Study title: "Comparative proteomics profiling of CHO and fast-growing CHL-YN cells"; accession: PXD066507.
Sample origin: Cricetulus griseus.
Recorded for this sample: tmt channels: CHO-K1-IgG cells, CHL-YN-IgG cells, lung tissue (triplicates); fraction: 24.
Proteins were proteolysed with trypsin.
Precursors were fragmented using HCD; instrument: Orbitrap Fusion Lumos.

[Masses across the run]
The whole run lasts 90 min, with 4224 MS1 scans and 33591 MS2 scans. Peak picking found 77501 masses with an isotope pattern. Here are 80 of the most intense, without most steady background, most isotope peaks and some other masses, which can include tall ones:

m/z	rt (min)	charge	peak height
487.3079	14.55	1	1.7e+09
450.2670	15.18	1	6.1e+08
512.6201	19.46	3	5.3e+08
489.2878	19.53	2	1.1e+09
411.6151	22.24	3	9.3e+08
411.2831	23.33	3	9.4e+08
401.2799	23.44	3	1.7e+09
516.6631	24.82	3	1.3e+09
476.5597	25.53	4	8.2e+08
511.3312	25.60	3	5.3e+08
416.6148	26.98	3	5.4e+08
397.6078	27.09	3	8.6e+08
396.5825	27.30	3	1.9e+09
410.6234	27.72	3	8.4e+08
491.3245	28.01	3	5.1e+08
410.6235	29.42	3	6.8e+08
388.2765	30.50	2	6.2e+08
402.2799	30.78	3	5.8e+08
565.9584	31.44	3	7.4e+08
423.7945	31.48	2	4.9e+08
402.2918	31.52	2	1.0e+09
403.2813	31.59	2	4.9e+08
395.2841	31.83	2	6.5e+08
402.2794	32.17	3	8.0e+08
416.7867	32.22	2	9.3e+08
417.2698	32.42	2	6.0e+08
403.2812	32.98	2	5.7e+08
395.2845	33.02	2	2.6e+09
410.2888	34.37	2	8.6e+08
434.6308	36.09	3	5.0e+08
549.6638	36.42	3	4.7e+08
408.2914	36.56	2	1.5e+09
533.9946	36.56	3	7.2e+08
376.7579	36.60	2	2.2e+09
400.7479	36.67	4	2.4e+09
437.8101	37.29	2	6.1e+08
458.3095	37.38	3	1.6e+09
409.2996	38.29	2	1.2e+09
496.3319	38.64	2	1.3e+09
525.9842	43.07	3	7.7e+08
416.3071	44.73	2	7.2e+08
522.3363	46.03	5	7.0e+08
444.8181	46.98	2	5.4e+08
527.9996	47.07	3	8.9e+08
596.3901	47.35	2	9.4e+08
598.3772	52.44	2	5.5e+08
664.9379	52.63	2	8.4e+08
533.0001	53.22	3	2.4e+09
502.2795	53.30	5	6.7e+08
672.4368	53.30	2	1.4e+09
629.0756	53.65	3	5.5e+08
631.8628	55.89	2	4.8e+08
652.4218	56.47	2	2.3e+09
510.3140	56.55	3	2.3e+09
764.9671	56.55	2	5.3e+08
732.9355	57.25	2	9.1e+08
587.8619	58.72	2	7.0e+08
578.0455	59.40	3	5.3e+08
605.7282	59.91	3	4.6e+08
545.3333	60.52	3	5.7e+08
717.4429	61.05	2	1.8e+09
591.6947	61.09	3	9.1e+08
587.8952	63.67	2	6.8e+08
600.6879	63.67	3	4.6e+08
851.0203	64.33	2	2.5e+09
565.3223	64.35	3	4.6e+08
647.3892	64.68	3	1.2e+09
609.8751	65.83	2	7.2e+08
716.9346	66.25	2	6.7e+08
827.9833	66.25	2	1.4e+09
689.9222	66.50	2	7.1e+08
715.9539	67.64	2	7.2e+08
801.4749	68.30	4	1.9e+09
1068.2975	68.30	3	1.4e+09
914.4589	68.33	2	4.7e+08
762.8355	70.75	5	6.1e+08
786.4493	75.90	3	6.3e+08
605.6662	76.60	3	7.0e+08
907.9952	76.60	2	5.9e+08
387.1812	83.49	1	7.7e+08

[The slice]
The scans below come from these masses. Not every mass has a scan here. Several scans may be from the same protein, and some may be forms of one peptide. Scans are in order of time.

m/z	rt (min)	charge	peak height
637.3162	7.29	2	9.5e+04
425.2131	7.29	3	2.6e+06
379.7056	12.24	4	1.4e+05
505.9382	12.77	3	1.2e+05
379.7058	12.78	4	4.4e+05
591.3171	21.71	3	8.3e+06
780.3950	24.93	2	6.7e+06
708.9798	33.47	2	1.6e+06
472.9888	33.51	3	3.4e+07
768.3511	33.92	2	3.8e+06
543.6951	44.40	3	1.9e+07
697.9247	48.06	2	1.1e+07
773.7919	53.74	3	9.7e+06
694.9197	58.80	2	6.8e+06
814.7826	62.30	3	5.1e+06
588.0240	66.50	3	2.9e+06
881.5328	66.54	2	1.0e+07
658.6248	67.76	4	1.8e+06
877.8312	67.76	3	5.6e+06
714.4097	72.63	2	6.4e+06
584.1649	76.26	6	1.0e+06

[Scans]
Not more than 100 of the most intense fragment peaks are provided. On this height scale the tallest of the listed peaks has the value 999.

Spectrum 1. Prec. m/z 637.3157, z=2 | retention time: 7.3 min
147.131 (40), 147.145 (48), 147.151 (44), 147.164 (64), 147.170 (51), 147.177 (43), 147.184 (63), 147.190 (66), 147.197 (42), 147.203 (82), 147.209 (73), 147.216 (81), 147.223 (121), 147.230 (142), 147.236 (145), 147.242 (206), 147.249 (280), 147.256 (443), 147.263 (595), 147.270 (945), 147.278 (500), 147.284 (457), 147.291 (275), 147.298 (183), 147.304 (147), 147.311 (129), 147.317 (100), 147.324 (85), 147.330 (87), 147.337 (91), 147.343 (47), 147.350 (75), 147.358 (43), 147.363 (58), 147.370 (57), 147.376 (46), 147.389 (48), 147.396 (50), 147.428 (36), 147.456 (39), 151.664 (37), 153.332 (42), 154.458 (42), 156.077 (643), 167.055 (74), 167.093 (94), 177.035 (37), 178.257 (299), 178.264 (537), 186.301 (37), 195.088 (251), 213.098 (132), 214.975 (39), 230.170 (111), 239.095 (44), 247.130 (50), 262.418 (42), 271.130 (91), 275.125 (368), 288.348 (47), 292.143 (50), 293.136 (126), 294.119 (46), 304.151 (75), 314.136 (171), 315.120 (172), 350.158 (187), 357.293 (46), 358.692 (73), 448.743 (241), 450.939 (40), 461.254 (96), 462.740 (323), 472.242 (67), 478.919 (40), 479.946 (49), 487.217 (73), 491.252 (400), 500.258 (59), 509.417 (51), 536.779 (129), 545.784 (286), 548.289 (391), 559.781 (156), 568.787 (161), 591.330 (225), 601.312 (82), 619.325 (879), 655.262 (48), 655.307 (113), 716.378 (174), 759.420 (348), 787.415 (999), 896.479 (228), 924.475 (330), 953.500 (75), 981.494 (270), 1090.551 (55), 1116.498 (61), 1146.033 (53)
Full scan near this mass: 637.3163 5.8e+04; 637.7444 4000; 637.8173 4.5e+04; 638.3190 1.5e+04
Fragment assignments:
- 156.077: y1
- 230.170: intact tag
- 275.125: y2-18
- 293.136: y2
- 350.158: y3
- 461.254: b3
- 462.740: b8^2
- 487.217: y4
- 491.252: b9^2
- 548.289: b4
- 559.781: b10^2
- 591.330: a5
- 601.312: b5-18
- 619.325: b5
- 655.307: y6
- 716.378: b6
- 759.420: a7
- 787.415: b7
- 896.479: a8
- 924.475: b8
- 953.500: a9
- 981.494: b9
Proposed sequence: (+229.16)-GSSSAPAHGHH (very strong, 99%)
From: ATP synthase membrane subunit j (Atp5mj, A0A3L7HLC8)

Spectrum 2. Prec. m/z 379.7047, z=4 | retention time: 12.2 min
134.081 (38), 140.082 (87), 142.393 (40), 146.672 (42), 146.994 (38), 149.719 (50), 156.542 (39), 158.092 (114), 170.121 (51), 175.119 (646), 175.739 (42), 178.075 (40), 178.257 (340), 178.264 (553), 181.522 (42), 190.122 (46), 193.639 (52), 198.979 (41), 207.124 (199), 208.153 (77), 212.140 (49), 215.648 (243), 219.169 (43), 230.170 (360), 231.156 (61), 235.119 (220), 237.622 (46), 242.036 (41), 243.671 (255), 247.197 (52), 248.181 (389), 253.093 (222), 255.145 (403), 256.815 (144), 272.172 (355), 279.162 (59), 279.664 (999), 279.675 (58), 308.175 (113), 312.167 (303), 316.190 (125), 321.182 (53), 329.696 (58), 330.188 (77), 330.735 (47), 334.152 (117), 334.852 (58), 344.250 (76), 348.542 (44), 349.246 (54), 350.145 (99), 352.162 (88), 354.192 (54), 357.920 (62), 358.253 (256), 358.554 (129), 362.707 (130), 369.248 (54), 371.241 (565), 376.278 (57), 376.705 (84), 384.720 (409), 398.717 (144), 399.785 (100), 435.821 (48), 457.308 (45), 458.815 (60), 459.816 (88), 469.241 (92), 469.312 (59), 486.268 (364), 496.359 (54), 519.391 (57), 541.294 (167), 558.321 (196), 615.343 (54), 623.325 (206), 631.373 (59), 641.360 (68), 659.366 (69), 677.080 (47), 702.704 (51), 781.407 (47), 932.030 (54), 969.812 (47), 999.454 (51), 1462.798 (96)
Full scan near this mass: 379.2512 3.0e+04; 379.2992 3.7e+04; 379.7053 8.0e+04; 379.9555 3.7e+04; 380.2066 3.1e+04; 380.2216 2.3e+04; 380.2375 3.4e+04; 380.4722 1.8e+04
Fragment assignments:
- 158.092: y1-17
- 175.119: y1
- 193.639: b1^2
- 207.124: int HP-28
- 230.170: intact tag
- 235.119: int HP
- 253.093: int HD
- 255.145: y2-17
- 272.172: y2
- 279.664: b3^2
- 312.167: y5^2
- 321.182: b4-18^2
- 330.188: b4^2
- 350.145: int PHD
- 352.162: int HDV
- 371.241: y3
- 398.717: b5^2
- 469.241: y4-17
- 486.268: y4
- 541.294: b3-17
- 558.321: b3
- 623.325: y5
- 631.373: a4
- 641.360: b4-18
- 659.366: b4
Proposed sequence: (+229.16)-RGN(+0.98)THPHDVPR (very strong, 98%)
From: Nidogen-1 (LOC100766031, A0A8C2LYQ4)

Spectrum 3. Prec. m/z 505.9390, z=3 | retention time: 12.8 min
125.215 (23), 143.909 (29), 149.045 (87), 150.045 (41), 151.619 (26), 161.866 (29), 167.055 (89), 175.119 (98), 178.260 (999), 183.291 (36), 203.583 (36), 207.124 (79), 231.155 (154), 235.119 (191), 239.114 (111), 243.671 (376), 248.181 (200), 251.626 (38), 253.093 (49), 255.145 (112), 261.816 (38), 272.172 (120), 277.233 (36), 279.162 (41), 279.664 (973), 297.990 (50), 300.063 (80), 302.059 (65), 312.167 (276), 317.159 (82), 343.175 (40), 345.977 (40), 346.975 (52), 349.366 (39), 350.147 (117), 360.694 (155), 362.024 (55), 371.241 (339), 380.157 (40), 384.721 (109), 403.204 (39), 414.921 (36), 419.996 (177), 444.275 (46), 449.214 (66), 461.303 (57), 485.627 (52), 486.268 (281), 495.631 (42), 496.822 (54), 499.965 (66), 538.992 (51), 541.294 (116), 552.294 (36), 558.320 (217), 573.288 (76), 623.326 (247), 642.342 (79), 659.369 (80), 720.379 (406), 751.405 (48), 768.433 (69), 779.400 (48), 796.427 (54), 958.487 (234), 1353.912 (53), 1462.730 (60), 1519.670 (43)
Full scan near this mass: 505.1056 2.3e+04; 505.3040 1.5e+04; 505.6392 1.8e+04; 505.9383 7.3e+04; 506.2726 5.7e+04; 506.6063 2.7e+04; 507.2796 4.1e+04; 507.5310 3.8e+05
The same neutral mass as scan 2, at another charge. The peaks in common include scan 2's b3^2, b4, y1, y2, y3, y4, y5 and y5^2.
Fragment assignments:
- 175.119: y1
- 207.124: int HP-28
- 235.119: int HP
- 239.114: int TH
- 253.093: int HD
- 255.145: y2-17
- 272.172: y2
- 279.664: b3^2
- 312.167: y5^2
- 350.147: int PHD
- 360.694: y6^2
- 371.241: y3
- 449.214: int PHDV
- 486.268: y4
- 541.294: b3-17
- 558.320: b3
- 573.288: b8^2
- 623.326: y5
- 642.342: b4-17
- 659.369: b4
- 720.379: y6
- 768.433: a5
- 779.400: b5-17
- 796.427: b5
- 958.487: y8
Proposed sequence: (+229.16)-RGN(+0.98)THPHDVPR (strong, 85%); or anything else (very weak, 15%)
From: Nidogen-1 (LOC100766031, A0A8C2LYQ4)

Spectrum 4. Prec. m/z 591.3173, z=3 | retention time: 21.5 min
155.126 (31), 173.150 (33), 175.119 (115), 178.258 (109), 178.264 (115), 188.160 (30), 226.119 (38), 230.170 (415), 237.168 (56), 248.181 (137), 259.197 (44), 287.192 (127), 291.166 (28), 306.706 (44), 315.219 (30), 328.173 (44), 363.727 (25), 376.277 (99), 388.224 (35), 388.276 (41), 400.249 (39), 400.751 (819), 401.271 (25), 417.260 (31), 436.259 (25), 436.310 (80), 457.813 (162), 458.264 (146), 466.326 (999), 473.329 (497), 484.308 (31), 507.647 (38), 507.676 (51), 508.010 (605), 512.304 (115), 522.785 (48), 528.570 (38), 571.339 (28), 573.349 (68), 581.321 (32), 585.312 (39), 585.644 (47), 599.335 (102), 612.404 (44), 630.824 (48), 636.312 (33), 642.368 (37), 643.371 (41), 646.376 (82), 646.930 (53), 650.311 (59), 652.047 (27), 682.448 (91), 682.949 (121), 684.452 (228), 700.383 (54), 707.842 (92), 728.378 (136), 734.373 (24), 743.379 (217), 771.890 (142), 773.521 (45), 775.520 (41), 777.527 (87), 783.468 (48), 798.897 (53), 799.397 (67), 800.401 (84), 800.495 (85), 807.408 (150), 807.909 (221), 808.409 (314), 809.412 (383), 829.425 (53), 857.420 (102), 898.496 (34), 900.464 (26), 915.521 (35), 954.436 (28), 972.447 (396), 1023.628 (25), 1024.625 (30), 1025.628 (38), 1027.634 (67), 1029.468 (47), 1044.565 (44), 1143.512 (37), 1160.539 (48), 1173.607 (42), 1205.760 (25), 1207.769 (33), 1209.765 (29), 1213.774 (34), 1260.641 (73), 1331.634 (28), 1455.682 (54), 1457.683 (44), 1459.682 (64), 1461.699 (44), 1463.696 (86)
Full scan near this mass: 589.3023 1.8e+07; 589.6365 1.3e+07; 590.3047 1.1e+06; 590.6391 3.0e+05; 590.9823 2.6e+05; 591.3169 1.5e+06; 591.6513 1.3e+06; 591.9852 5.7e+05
Fragment assignments:
- 230.170: intact tag
- 237.168: y2^2
- 259.197: a1
- 287.192: b1
- 306.706: y3-17^2
- 315.219: y3^2
- 328.173: int GNR
- 363.727: y4-17^2
- 376.277: y1
- 400.751: y5^2
- 458.264: y6^2
- 473.329: y2
- 484.308: a3
- 512.304: b3
- 522.785: y7^2
- 571.339: a4
- 581.321: b4-18
- 585.312: prec-18^3
- 585.644: prec-17^3
- 599.335: b4
- 612.404: y3-17
- 630.824: y9^2
- 650.311: b10^2
- 700.383: a5
- 728.378: b5
- 734.373: y11-18^2
- 743.379: y11^2
- 783.468: y5-17
- 800.495: y5
- 829.425: a6
- 857.420: b6
- 898.496: y6-17
- 915.521: y6
- 954.436: b7-18
- 972.447: b7
- 1029.468: b8
- 1044.565: y7
- 1143.512: b9
- 1173.607: y8
- 1260.641: y9
Proposed sequence: (+229.16)-GPQSEEDGNRPK(+229.16) (very strong, 99%)
From: Corrinoid adenosyltransferase MMAB (Mmab, G3HI80)

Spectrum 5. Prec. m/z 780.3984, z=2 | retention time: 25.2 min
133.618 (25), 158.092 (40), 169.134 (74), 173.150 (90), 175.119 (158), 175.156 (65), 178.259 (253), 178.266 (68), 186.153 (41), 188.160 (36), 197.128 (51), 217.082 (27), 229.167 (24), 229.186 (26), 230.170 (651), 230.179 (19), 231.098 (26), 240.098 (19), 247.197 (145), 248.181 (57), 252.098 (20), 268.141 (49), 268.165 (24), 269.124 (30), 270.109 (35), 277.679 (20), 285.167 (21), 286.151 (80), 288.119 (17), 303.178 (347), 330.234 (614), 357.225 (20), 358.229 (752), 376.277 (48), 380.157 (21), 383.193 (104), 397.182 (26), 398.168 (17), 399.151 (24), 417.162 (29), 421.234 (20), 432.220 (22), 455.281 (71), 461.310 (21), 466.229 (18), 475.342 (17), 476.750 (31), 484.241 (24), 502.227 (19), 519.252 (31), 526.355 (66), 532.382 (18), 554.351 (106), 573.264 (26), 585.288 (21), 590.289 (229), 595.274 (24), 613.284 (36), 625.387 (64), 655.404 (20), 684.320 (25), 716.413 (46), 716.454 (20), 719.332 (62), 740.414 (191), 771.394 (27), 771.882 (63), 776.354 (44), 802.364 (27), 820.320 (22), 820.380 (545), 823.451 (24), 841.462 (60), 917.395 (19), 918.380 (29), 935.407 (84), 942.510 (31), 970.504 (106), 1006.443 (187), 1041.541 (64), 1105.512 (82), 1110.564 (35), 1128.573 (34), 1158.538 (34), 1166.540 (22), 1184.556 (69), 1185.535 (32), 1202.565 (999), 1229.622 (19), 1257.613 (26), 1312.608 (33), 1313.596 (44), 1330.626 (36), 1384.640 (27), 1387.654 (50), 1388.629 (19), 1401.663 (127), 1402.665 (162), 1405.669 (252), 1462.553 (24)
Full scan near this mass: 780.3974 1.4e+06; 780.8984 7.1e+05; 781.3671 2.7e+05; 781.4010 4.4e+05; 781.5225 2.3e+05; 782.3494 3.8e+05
Fragment assignments:
- 158.092: y1-17
- 169.134: int PV-28
- 175.119: y1
- 197.128: int PV
- 217.082: int DT
- 230.170: intact tag
- 231.098: int TE
- 268.165: int PVA
- 270.109: int ADT-18
- 285.167: y2-18
- 286.151: y2-17
- 288.119: int ADT
- 303.178: y2
- 330.234: a1
- 358.229: b1
- 383.193: int PVAD
- 417.162: int ADTE
- 432.220: y3
- 455.281: b2
- 484.241: int PVADT
- 502.227: y4-17
- 519.252: y4
- 526.355: a3
- 554.351: b3
- 573.264: y5-17
- 590.289: y5
- 613.284: int PVADTE
- 625.387: b4
- 719.332: y6
- 740.414: b5
- 771.394: prec-18^2
- 771.882: prec-17^2
- 802.364: y7-18
- 820.380: y7
- 823.451: b6-18
- 841.462: b6
- 917.395: y8-18
- 918.380: y8-17
- 935.407: y8
- 942.510: a7
- 970.504: b7
- 1006.443: y9
- 1041.541: b8
- 1105.512: y10
- 1110.564: b9-18
- 1128.573: b9
- 1184.556: y11-18
- 1185.535: y11-17
- 1202.565: y11
- 1229.622: a10
- 1257.613: b10
Proposed sequence: (+229.16)-QPVADTEASEQR (very strong, 99%)
From: Nucleoporin NUP188 (LOC100753702, A0A8C2MUP0)

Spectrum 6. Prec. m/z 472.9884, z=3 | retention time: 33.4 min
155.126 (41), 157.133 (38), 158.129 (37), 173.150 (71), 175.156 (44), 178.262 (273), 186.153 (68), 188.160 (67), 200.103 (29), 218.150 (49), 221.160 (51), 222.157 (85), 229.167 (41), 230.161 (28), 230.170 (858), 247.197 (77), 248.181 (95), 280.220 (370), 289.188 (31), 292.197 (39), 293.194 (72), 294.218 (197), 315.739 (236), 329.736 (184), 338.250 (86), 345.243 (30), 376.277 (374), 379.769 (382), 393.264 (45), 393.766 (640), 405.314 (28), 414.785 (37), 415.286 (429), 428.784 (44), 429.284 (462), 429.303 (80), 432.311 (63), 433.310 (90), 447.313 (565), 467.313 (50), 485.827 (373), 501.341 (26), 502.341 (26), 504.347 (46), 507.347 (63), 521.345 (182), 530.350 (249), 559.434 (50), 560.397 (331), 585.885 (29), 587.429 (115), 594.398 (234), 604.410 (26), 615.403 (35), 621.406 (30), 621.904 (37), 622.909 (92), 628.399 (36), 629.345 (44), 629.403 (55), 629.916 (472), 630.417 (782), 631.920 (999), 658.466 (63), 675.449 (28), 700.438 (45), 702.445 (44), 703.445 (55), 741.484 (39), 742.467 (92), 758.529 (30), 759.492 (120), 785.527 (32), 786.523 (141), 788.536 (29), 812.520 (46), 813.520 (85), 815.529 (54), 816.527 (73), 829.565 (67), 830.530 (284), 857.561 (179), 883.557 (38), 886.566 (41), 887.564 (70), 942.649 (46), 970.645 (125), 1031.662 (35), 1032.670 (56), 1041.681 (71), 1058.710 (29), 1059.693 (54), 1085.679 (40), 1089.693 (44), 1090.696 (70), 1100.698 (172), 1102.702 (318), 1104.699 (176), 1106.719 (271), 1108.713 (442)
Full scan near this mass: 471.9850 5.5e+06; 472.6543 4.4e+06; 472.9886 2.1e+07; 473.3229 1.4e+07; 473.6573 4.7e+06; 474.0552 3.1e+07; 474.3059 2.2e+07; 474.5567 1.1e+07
Fragment assignments:
- 230.170: intact tag
- 294.218: b1^2
- 329.736: b2^2
- 376.277: y1
- 393.766: b3^2
- 429.284: b4^2
- 429.303: y2-18
- 447.313: y2
- 467.313: prec-17^3
- 485.827: b5^2
- 521.345: b6^2
- 559.434: a1
- 560.397: y3
- 587.429: b1
- 658.466: b2
- 742.467: y5-17
- 758.529: a3
- 759.492: y5
- 786.523: b3
- 829.565: a4
- 830.530: y6
- 857.561: b4
- 942.649: a5
- 970.645: b5
- 1041.681: b6
Proposed sequence: (+229.16)-K(+229.16)AQALAK(+229.16) (very strong, 99%)
From: Adenosine kinase (ADK, P55262)

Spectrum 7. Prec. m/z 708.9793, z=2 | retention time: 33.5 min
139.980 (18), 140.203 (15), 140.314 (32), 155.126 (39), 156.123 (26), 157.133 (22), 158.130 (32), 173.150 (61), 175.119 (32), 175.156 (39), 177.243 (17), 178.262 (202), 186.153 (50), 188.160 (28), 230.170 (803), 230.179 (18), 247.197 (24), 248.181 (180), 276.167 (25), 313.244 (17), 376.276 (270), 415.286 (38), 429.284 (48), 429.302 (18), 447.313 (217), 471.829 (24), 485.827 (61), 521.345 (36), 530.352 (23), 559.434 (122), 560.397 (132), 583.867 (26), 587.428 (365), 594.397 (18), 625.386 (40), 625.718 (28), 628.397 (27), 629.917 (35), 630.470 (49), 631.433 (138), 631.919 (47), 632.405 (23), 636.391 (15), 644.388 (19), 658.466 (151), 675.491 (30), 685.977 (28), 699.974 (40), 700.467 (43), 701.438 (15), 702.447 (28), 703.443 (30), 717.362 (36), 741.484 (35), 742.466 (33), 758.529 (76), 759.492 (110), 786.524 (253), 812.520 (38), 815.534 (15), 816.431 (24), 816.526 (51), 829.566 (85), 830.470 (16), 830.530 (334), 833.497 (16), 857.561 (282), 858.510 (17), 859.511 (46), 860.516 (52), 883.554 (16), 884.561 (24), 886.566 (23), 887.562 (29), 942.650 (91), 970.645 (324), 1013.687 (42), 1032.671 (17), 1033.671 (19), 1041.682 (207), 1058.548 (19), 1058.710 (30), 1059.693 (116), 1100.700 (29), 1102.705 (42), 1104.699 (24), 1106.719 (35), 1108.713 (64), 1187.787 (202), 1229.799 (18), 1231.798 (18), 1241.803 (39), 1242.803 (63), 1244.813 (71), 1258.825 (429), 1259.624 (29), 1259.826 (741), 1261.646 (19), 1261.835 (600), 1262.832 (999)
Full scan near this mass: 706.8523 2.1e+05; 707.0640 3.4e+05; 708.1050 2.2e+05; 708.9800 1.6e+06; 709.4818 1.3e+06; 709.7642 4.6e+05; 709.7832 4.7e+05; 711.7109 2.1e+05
Same neutral mass as scan 6, at another charge and at about the same time. Shared peaks include scan 6's b5^2, b6, b6^2, y1, y2, y3, y5 and y6.
Fragment assignments:
- 230.170: intact tag
- 376.276: y1
- 429.284: b4^2
- 429.302: y2-18
- 447.313: y2
- 485.827: b5^2
- 521.345: b6^2
- 559.434: a1
- 560.397: y3
- 587.428: b1
- 630.470: a2
- 631.433: y4
- 658.466: b2
- 699.974: prec-18^2
- 700.467: prec-17^2
- 742.466: y5-17
- 758.529: a3
- 759.492: y5
- 786.524: b3
- 829.566: a4
- 830.530: y6
- 857.561: b4
- 942.650: a5
- 970.645: b5
- 1013.687: a6
- 1041.682: b6
Proposed sequence: (+229.16)-K(+229.16)AQALAK(+229.16) (very strong, 99%)
From: Adenosine kinase (ADK, P55262)

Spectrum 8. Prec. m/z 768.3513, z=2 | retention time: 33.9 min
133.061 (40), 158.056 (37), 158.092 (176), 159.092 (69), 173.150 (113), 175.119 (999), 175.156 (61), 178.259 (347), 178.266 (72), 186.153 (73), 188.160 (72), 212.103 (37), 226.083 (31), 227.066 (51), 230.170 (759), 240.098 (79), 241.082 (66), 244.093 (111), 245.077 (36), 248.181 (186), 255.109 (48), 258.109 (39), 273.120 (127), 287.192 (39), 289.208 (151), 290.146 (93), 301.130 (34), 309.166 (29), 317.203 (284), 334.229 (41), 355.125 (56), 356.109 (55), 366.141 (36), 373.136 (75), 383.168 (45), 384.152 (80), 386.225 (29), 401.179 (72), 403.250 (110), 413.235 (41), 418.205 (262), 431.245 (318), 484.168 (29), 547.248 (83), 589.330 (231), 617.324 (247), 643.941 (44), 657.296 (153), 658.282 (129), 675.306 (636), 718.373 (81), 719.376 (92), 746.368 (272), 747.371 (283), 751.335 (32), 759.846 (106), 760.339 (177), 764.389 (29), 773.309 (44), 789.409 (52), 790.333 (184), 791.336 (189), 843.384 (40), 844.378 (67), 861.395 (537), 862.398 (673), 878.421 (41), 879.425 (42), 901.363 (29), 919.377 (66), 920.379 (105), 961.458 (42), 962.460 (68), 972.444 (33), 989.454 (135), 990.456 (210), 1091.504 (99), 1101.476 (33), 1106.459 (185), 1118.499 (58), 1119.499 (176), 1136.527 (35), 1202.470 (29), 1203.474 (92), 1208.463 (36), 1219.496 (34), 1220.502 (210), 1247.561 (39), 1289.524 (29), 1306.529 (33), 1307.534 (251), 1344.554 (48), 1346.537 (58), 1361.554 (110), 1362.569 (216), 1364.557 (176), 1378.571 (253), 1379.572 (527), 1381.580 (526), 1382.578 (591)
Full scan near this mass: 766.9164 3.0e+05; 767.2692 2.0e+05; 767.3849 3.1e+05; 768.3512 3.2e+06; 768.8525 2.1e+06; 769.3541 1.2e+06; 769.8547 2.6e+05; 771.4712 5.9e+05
Fragment assignments:
- 158.092: y1-17
- 159.092: imm. W
- 175.119: y1
- 227.066: int ED-18
- 230.170: intact tag
- 240.098: int QE-18
- 244.093: int DQ
- 245.077: int ED
- 258.109: int QE
- 273.120: y2-17
- 289.208: a1
- 290.146: y2
- 301.130: int NW
- 317.203: b1
- 355.125: int EDQ-18
- 373.136: int EDQ
- 401.179: y3-17
- 403.250: a2
- 413.235: b2-18
- 418.205: y3
- 431.245: b2
- 547.248: y4
- 589.330: a3
- 617.324: b3
- 657.296: y5-18
- 658.282: y5-17
- 675.306: y5
- 718.373: a4
- 746.368: b4
- 773.309: y6-17
- 790.333: y6
- 791.336: y6 iso1
- 843.384: b5-18
- 861.395: b5
- 901.363: y7-18
- 919.377: y7
- 961.458: a6
- 989.454: b6
- 1101.476: b7-17
- 1118.499: b7
- 1202.470: y9-17
- 1219.496: y9
- 1344.554: b9-17
Proposed sequence: (+229.16)-SNWEDQEQDR (very strong, 99%)
From: 60S ribosomal protein L37 (I79_020212, G3I9G5)

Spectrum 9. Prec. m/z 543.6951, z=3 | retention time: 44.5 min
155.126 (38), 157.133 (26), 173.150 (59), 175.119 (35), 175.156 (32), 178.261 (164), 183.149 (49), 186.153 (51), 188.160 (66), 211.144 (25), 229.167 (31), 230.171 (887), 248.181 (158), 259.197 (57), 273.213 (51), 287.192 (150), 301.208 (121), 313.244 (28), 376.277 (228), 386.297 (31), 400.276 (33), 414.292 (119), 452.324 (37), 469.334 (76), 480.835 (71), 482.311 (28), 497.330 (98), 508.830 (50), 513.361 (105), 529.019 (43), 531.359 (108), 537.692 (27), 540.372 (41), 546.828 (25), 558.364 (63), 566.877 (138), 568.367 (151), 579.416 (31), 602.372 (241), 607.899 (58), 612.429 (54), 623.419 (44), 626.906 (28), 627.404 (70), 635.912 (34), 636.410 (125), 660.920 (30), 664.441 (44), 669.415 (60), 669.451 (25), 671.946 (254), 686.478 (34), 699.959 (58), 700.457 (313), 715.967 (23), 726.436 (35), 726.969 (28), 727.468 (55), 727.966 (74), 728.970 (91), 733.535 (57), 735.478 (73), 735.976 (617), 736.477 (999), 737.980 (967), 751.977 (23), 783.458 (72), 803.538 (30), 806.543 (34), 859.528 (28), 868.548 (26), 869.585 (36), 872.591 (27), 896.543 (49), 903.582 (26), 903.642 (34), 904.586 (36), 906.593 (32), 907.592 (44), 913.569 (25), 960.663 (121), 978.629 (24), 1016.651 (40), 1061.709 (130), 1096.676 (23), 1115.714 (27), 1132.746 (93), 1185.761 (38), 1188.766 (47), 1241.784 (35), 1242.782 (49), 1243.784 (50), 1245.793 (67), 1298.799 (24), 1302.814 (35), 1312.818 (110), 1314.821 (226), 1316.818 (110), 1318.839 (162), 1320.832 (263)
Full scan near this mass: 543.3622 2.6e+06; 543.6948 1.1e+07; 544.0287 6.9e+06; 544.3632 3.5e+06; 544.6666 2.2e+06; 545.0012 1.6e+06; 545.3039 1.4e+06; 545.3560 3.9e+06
Fragment assignments:
- 230.171: intact tag
- 259.197: a1
- 287.192: b1
- 376.277: y1
- 452.324: y4^2
- 469.334: a3
- 480.835: y5^2
- 497.330: b3
- 531.359: y6^2
- 537.692: prec-18^3
- 540.372: a4
- 558.364: y7-17^2
- 566.877: y7^2
- 568.367: b4
- 623.419: y8^2
- 627.404: b9^2
- 669.415: b5
- 671.946: y9^2
- 726.436: b6
- 733.535: y2
- 783.458: b7
- 868.548: a8
- 896.543: b8
- 903.642: y4
- 960.663: y5
- 1061.709: y6
- 1115.714: y7-17
- 1132.746: y7
Proposed sequence: (+229.16)-GPLATGGIK(+229.16)K(+229.16) (very strong, 99%)
From: exodeoxyribonuclease III (H671_4g13297, A0A061I210)

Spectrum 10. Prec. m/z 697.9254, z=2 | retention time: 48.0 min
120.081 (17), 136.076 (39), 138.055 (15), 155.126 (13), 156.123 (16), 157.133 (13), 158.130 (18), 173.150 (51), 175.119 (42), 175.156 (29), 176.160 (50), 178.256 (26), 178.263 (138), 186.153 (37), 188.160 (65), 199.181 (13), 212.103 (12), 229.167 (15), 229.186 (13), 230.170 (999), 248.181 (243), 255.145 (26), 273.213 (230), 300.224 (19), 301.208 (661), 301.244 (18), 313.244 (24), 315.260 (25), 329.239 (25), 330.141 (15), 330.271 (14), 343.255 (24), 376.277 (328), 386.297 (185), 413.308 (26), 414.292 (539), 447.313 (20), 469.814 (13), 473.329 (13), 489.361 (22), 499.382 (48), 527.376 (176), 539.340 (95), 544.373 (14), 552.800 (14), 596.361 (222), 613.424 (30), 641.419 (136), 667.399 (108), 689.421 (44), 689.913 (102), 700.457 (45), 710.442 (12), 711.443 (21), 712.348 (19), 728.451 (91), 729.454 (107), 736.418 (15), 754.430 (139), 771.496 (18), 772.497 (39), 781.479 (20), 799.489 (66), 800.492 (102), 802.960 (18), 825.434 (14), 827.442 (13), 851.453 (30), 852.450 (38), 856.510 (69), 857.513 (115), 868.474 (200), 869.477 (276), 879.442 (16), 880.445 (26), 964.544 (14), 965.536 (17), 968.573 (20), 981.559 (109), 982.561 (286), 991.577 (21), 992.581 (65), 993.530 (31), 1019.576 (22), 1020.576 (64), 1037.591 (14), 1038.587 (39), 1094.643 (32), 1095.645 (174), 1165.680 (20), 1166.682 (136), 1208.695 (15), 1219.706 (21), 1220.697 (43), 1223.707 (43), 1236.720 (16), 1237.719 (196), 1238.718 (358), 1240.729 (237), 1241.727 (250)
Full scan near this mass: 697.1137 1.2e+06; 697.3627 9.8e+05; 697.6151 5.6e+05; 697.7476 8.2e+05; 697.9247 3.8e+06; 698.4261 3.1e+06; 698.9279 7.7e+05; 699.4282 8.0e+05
Fragment assignments:
- 136.076: imm. Y
- 230.170: intact tag
- 273.213: a1
- 301.208: b1
- 330.141: int NSAG
- 376.277: y1
- 386.297: a2
- 414.292: b2
- 499.382: a3
- 527.376: b3
- 539.340: y2
- 596.361: y3
- 613.424: a4
- 641.419: b4
- 667.399: y4
- 700.457: a5
- 710.442: b5-18
- 728.451: b5
- 736.418: y5-18
- 754.430: y5
- 771.496: a6
- 781.479: b6-18
- 799.489: b6
- 851.453: y6-17
- 856.510: b7
- 868.474: y6
- 981.559: y7
- 991.577: a8
- 1019.576: b8
- 1094.643: y8
Proposed sequence: (+229.16)-AIINSAGYK(+229.16) (very strong, 99%)
From: Niban apoptosis regulator 2 (Niban2, A0A8C2M9G1)

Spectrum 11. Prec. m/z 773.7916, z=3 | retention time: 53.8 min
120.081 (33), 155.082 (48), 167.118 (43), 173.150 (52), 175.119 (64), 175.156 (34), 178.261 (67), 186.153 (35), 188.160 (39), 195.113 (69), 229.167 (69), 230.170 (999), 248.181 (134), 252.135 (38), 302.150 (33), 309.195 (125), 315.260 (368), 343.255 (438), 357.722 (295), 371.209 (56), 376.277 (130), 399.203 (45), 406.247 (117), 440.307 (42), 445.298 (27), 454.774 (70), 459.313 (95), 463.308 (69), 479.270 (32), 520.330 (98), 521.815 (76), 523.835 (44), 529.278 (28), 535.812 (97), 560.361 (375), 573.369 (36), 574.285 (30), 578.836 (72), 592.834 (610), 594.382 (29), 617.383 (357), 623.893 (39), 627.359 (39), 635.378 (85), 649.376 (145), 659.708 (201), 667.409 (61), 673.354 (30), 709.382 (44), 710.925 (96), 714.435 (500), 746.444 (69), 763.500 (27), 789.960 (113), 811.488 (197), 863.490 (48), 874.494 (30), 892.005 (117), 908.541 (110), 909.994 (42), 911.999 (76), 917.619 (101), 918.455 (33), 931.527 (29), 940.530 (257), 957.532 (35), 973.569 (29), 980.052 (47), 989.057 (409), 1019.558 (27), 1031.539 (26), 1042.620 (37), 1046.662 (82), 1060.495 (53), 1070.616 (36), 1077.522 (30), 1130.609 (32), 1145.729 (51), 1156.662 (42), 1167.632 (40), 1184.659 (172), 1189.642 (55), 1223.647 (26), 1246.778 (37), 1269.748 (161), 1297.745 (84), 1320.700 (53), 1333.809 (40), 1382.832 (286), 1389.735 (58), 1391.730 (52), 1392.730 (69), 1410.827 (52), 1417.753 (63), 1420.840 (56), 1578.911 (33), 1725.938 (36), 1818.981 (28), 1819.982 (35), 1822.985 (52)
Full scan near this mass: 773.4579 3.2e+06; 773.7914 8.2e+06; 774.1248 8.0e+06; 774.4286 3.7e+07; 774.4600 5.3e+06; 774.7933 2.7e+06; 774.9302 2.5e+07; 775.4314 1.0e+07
Fragment assignments:
- 120.081: imm. F
- 230.170: intact tag
- 252.135: int PPG
- 302.150: int PGF
- 315.260: a1
- 343.255: b1
- 376.277: y1
- 399.203: int PPGF
- 440.307: b2
- 445.298: y2-18
- 459.313: y4^2
- 463.308: y2
- 523.835: y5^2
- 560.361: y3
- 573.369: y6^2
- 594.382: b4
- 623.893: y7^2
- 627.359: y14^3
- 659.708: y15^3
- 667.409: y8^2
- 710.925: y9^2
- 746.444: y10^2
- 789.960: y11^2
- 863.490: y12^2
- 892.005: y13^2
- 917.619: y4
- 931.527: y14-18^2
- 940.530: y14^2
- 980.052: y15-18^2
- 989.057: y15^2
- 1046.662: y5
- 1145.729: y6
- 1246.778: y7
- 1333.809: y8
- 1420.840: y9
- 1578.911: y11
Proposed sequence: (+229.16)-LPPGFSASSTVEK(+229.16)PSK(+229.16) (very strong, 99%)
From: Nuclear pore complex protein Nup155 (Nup155, A0A8C2N6I4)
Likely also present: (+229.16)-TRPASTGGLNLLPPPPGSK(+229.16), charge 3, m/z 773.46; its peaks: y3 520.330, y4 617.383, y5 714.435, y6 811.488, y7 908.541, b8 957.532, b9 1070.616, b10 1184.659, b11 1297.745, b12 1410.827

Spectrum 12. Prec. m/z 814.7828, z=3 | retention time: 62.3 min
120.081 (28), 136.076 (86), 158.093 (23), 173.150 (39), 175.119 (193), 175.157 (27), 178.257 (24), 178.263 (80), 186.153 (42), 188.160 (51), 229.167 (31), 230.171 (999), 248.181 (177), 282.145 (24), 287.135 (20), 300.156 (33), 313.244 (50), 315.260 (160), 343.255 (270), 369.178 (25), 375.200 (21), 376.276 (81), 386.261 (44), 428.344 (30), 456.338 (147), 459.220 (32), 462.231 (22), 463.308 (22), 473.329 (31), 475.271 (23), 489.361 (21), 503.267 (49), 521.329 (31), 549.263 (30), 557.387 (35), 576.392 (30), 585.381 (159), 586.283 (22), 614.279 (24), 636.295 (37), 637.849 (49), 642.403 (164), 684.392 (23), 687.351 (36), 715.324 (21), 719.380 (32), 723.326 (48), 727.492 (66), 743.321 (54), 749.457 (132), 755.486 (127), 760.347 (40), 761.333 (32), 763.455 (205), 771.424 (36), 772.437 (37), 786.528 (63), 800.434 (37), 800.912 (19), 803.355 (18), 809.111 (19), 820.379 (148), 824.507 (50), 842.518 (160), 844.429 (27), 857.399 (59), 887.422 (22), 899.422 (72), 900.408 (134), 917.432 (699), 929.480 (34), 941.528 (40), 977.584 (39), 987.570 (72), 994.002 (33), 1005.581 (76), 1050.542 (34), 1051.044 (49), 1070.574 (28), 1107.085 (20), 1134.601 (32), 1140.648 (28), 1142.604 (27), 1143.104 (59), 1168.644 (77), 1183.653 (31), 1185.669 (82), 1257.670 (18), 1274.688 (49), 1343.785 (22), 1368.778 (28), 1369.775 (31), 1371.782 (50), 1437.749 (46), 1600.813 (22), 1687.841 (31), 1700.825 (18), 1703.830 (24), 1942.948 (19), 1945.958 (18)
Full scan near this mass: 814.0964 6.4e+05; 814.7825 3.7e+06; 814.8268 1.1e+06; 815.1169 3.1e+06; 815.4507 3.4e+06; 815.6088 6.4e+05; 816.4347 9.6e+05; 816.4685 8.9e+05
Fragment assignments:
- 136.076: imm. Y
- 158.093: y1-17
- 175.119: y1
- 230.171: intact tag
- 282.145: int PPS
- 287.135: y2-17
- 300.156: int LEG
- 315.260: a1
- 343.255: b1
- 369.178: int PPSS
- 375.200: y3
- 428.344: a2
- 456.338: b2
- 459.220: y9^2
- 462.231: y4
- 521.329: int YK(+229.16)
- 549.263: y5
- 557.387: a3
- 585.381: b3
- 636.295: y6
- 637.849: y10^2
- 642.403: b4
- 684.392: int YYK(+229.16)
- 719.380: y11^2
- 723.326: y7
- 727.492: a5
- 755.486: b5
- 763.455: b9^2
- 771.424: int SYYK(+229.16)
- 800.912: y12^2
- 803.355: y8-17
- 809.111: prec-17^3
- 820.379: y8
- 824.507: b6-18
- 842.518: b6
- 844.429: y13^2
- 899.422: y9-18
- 900.408: y9-17
- 917.432: y9
- 929.480: y15^2
- 977.584: a7
- 987.570: b7-18
- 994.002: y16^2
- 1005.581: b7
- 1050.542: y17^2
- 1051.044: y17^2 iso1
- 1134.601: b17^2
- 1140.648: a8
- 1168.644: b8
- 1257.670: y10-17
- 1274.688: y10
- 1437.749: y11
- 1600.813: y12
- 1687.841: y13
Proposed sequence: (+229.16)-LLEGLSYYK(+229.16)PPSSSSAER (very strong, 99%)
From: Nucleoporin NUP188 (LOC100753702, A0A8C2MUP0)

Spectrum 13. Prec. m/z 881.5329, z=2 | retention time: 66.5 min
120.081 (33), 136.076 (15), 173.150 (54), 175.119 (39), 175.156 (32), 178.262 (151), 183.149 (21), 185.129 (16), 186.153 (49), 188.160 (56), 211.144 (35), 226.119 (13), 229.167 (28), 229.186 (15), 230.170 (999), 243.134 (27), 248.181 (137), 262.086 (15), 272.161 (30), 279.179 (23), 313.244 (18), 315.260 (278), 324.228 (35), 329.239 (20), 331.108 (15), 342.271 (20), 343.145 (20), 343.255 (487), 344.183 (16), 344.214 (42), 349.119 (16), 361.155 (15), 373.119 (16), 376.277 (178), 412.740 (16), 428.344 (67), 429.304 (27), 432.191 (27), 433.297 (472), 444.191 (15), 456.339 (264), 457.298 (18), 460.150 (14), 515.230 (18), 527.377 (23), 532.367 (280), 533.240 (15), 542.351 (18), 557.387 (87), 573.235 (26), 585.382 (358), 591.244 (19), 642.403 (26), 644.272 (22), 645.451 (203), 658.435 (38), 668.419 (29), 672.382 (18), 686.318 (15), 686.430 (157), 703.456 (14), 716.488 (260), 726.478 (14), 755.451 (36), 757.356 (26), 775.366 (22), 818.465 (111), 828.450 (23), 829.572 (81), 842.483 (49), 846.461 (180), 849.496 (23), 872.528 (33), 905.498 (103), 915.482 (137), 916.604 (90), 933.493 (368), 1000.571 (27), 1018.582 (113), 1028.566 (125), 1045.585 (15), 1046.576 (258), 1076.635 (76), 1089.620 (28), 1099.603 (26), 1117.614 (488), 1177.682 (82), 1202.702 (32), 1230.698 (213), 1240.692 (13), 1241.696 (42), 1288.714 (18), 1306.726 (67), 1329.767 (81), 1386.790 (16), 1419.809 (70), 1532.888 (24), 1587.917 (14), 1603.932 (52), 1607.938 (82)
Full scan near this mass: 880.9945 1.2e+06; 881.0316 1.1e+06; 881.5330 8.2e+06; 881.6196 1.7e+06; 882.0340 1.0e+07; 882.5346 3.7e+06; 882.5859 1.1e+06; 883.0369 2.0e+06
Fragment assignments:
- 185.129: int IA
- 230.170: intact tag
- 243.134: int LE
- 262.086: int TC(+57.02)
- 272.161: int SIA
- 315.260: a1
- 331.108: int TC(+57.02)S-18
- 343.145: int C(+57.02)SI-18
- 343.255: b1
- 344.183: int LET
- 349.119: int TC(+57.02)S
- 361.155: int C(+57.02)SI
- 376.277: y1
- 428.344: a2
- 432.191: int C(+57.02)SIA
- 433.297: y2
- 456.339: b2
- 532.367: y3
- 557.387: a3
- 585.382: b3
- 645.451: y4
- 658.435: a4
- 668.419: b4-18
- 686.430: b4
- 716.488: y5
- 818.465: a5
- 828.450: b5-18
- 829.572: y6
- 846.461: b5
- 872.528: prec-18^2
- 905.498: a6
- 915.482: b6-18
- 916.604: y7
- 933.493: b6
- 1018.582: a7
- 1028.566: b7-18
- 1046.576: b7
- 1076.635: y8
- 1089.620: a8
- 1099.603: b8-18
- 1117.614: b8
- 1177.682: y9
- 1202.702: a9
- 1230.698: b9
- 1288.714: y10-18
- 1306.726: y10
- 1329.767: b10
- 1386.790: b11
- 1419.809: y11
Proposed sequence: (+229.16)-LLETC(+57.02)SIALVGK(+229.16) (very strong, 99%)
From: CTP synthase 1 (CTPS1, P50547)

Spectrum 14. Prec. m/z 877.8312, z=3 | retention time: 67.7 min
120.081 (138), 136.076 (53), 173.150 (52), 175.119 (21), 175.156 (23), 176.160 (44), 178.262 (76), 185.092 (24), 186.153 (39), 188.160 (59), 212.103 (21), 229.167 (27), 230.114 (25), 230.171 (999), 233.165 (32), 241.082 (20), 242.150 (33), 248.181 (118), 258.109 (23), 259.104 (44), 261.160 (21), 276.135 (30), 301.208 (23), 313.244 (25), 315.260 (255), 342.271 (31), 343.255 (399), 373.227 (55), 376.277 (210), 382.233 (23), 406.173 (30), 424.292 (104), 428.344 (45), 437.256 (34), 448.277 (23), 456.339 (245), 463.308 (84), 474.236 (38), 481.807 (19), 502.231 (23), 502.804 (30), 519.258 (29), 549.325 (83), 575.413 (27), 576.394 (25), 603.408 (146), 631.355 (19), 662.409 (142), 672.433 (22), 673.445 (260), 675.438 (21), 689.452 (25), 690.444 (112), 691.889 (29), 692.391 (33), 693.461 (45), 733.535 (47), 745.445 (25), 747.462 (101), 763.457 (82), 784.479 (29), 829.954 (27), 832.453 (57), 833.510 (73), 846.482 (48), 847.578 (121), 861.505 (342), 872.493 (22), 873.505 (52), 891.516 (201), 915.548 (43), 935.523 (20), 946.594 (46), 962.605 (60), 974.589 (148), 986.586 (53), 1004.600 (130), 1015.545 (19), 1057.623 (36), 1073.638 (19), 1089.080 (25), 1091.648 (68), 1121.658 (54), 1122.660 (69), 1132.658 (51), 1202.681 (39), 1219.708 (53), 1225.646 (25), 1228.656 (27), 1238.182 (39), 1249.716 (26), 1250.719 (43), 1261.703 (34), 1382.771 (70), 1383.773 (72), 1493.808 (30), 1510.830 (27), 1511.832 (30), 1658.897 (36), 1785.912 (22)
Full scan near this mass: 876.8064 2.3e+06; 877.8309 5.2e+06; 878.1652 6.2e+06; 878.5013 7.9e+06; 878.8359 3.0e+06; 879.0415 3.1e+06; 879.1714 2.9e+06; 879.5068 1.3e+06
Fragment assignments:
- 120.081: imm. F
- 136.076: imm. Y
- 230.114: int QE-28
- 230.171: intact tag
- 233.165: int IF-28
- 258.109: int QE
- 259.104: int SGN
- 261.160: int IF
- 276.135: int FQ
- 315.260: a1
- 343.255: b1
- 376.277: y1
- 406.173: int FSGN
- 424.292: y3^2
- 428.344: a2
- 456.339: b2
- 481.807: y4^2
- 575.413: a3
- 603.408: b3
- 672.433: b4-18
- 690.444: b4
- 691.889: y7^2
- 692.391: y7^2 iso1
- 733.535: y2
- 747.462: b5
- 833.510: a6
- 847.578: y3
- 861.505: b6
- 946.594: a7
- 962.605: y4
- 974.589: b7
- 1073.638: y5-18
- 1091.648: y5
- 1121.658: b8
- 1122.660: b8 iso1
- 1202.681: y6-17
- 1219.708: y6
- 1249.716: b9
- 1382.771: y7
- 1383.773: y7 iso1
- 1493.808: y8-17
- 1510.830: y8
- 1511.832: y8 iso1
Proposed sequence: (+229.16)-IIFSGNLFQYQEDNK(+229.16)K(+229.16) (very strong, 99%)
From: Niban apoptosis regulator 2 (Niban2, A0A8C2M9G1)

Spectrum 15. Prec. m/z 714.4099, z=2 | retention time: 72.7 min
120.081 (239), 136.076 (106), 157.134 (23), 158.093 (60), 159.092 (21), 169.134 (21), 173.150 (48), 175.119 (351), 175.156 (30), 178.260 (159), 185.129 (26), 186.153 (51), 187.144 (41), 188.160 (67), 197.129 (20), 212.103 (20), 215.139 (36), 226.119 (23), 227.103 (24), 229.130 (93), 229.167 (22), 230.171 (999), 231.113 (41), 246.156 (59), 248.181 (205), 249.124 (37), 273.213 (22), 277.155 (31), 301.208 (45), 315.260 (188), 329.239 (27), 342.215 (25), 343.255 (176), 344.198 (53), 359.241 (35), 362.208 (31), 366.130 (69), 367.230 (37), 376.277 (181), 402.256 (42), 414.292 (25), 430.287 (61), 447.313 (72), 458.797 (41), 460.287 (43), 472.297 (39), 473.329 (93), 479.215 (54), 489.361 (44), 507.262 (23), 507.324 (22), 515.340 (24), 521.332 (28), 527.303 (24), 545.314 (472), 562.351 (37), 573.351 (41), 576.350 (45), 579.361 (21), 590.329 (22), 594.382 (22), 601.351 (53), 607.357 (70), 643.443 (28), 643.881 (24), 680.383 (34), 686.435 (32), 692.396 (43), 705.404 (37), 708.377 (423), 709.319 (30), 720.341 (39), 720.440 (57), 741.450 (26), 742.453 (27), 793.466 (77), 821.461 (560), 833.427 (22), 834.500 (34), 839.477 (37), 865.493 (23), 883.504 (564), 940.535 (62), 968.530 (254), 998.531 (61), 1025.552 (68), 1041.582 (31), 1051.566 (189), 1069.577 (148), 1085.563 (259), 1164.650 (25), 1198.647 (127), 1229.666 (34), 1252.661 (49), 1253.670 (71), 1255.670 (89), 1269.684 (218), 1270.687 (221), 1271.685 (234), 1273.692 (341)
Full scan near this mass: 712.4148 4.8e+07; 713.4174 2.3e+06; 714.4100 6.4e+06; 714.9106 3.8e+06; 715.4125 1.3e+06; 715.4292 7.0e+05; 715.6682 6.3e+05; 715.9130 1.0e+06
Fragment assignments:
- 120.081: imm. F
- 136.076: imm. Y
- 157.134: int IA-28
- 158.093: y1-17
- 175.119: y1
- 185.129: int IA
- 187.144: int TI-28
- 197.129: int TI-18
- 215.139: int TI
- 229.130: y2-17
- 230.171: intact tag
- 231.113: int FT-18
- 246.156: y2
- 249.124: int FT
- 277.155: int YL
- 315.260: a1
- 342.215: y3-17
- 343.255: b1
- 344.198: int LFT-18
- 359.241: y3
- 362.208: int LFT
- 366.130: int SDY
- 430.287: b2
- 460.287: y4
- 479.215: int SDYL
- 527.303: b3-18
- 545.314: b3
- 590.329: y5-17
- 607.357: y5
- 680.383: a4
- 705.404: prec-18^2
- 708.377: b4
- 720.440: y6
- 793.466: a5
- 821.461: b5
- 865.493: y7-18
- 883.504: y7
- 940.535: a6
- 968.530: b6
- 998.531: y8
- 1041.582: a7
- 1051.566: b7-18
- 1069.577: b7
- 1085.563: y9
- 1164.650: b8-18
Proposed sequence: (+229.16)-LSDYLFTIAR (very strong, 99%)
From: Corrinoid adenosyltransferase MMAB (Mmab, G3HI80)

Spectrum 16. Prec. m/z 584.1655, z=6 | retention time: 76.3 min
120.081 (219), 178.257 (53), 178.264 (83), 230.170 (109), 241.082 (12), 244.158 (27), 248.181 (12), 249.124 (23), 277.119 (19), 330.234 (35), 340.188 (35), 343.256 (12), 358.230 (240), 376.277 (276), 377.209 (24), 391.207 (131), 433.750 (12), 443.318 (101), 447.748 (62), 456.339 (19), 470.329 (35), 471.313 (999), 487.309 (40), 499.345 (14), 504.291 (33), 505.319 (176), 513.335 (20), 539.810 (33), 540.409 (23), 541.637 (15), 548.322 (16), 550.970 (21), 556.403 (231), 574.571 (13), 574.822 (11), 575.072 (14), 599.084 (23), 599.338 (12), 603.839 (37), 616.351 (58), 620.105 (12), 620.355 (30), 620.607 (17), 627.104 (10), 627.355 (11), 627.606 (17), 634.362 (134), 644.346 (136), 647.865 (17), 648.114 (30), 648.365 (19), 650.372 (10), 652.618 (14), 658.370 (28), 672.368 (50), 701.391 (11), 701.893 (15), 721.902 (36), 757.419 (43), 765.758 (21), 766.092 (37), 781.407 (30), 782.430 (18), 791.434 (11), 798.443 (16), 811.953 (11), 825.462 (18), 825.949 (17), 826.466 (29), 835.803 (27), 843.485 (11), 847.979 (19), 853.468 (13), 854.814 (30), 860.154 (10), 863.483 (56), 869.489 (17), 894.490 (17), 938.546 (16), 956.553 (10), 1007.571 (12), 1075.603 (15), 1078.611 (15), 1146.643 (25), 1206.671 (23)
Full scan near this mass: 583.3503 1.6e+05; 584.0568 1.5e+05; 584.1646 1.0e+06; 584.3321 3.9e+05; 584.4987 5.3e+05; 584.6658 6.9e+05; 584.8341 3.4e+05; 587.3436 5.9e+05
Fragment assignments:
- 120.081: imm. F
- 230.170: intact tag
- 244.158: y2-18^2
- 376.277: y1
- 391.207: b5^2
- 447.748: b6^2
- 487.309: y2-18
- 504.291: b7^2
- 505.319: y2
- 539.810: b8^2
- 550.970: b13^3
- 603.839: b9^2
- 616.351: y3-18
- 634.362: y3
- 644.346: b4
- 672.368: b10^2
- 701.391: int PLTLFE
- 721.902: b11^2
- 757.419: b12^2
- 765.758: b18^3
- 766.092: b18^3 iso1
- 781.407: b5
- 825.949: b13^2
- 835.803: b20^3
- 869.489: b21^3
- 894.490: b6
- 1007.571: b7
- 1078.611: b8
- 1206.671: b9
Proposed sequence: (+229.16)-EGIDHLLAQHVAHLFIRDPLTLFEEK(+229.16) (very strong, 99%)
From: Glutamate--cysteine ligase (Gclc, A0A9J7FTX9)

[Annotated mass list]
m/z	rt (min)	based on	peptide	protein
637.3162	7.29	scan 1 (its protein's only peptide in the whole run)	(+229.16)-GSSSAPAHGHH	Atp5mj (rests on one peptide)
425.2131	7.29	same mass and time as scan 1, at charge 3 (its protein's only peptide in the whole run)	(+229.16)-GSSSAPAHGHH	Atp5mj (rests on one peptide)
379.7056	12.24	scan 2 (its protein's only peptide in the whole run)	(+229.16)-RGN(+0.98)THPHDVPR	Nidogen-1 (A0A8C2LYQ4) (rests on one peptide)
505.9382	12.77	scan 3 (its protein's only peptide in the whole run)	(+229.16)-RGN(+0.98)THPHDVPR	Nidogen-1 (A0A8C2LYQ4) (rests on one peptide)
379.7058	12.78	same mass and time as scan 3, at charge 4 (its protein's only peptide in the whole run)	(+229.16)-RGN(+0.98)THPHDVPR	Nidogen-1 (A0A8C2LYQ4) (rests on one peptide)
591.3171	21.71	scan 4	(+229.16)-GPQSEEDGNRPK(+229.16)	Mmab
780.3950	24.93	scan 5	(+229.16)-QPVADTEASEQR	Nucleoporin NUP188 (A0A8C2MUP0)
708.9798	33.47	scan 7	(+229.16)-K(+229.16)AQALAK(+229.16)	ADK
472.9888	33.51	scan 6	(+229.16)-K(+229.16)AQALAK(+229.16)	ADK
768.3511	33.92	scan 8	(+229.16)-SNWEDQEQDR	60S ribosomal protein L37 (G3I9G5)
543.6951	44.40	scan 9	(+229.16)-GPLATGGIK(+229.16)K(+229.16)	exodeoxyribonuclease III (A0A061I210)
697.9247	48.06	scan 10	(+229.16)-AIINSAGYK(+229.16)	Niban2
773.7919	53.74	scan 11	(+229.16)-LPPGFSASSTVEK(+229.16)PSK(+229.16)	Nup155
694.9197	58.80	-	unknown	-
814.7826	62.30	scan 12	(+229.16)-LLEGLSYYK(+229.16)PPSSSSAER	Nucleoporin NUP188 (A0A8C2MUP0)
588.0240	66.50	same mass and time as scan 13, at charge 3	(+229.16)-LLETC(+57.02)SIALVGK(+229.16)	CTPS1
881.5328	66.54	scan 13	(+229.16)-LLETC(+57.02)SIALVGK(+229.16)	CTPS1
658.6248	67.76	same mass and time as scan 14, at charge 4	(+229.16)-IIFSGNLFQYQEDNK(+229.16)K(+229.16)	Niban2
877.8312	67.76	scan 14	(+229.16)-IIFSGNLFQYQEDNK(+229.16)K(+229.16)	Niban2
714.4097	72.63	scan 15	(+229.16)-LSDYLFTIAR	Mmab
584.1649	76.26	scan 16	(+229.16)-EGIDHLLAQHVAHLFIRDPLTLFEEK(+229.16)	Gclc

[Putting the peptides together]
- Scans 4 and 15: 2 peptides of Corrinoid adenosyltransferase MMAB (Mmab, G3HI80). These scans cover residues 30-41 and 210-219 of its 237 residues.
- Scans 5 and 12: 2 peptides of Nucleoporin NUP188 (LOC100753702, A0A8C2MUP0). These scans cover residues 108-125 and 1611-1622 of its 1826 residues.
- Scans 10 and 14: 2 peptides of Niban apoptosis regulator 2 (Niban2, A0A8C2M9G1). These scans cover residues 69-84 and 115-123 of its 748 residues.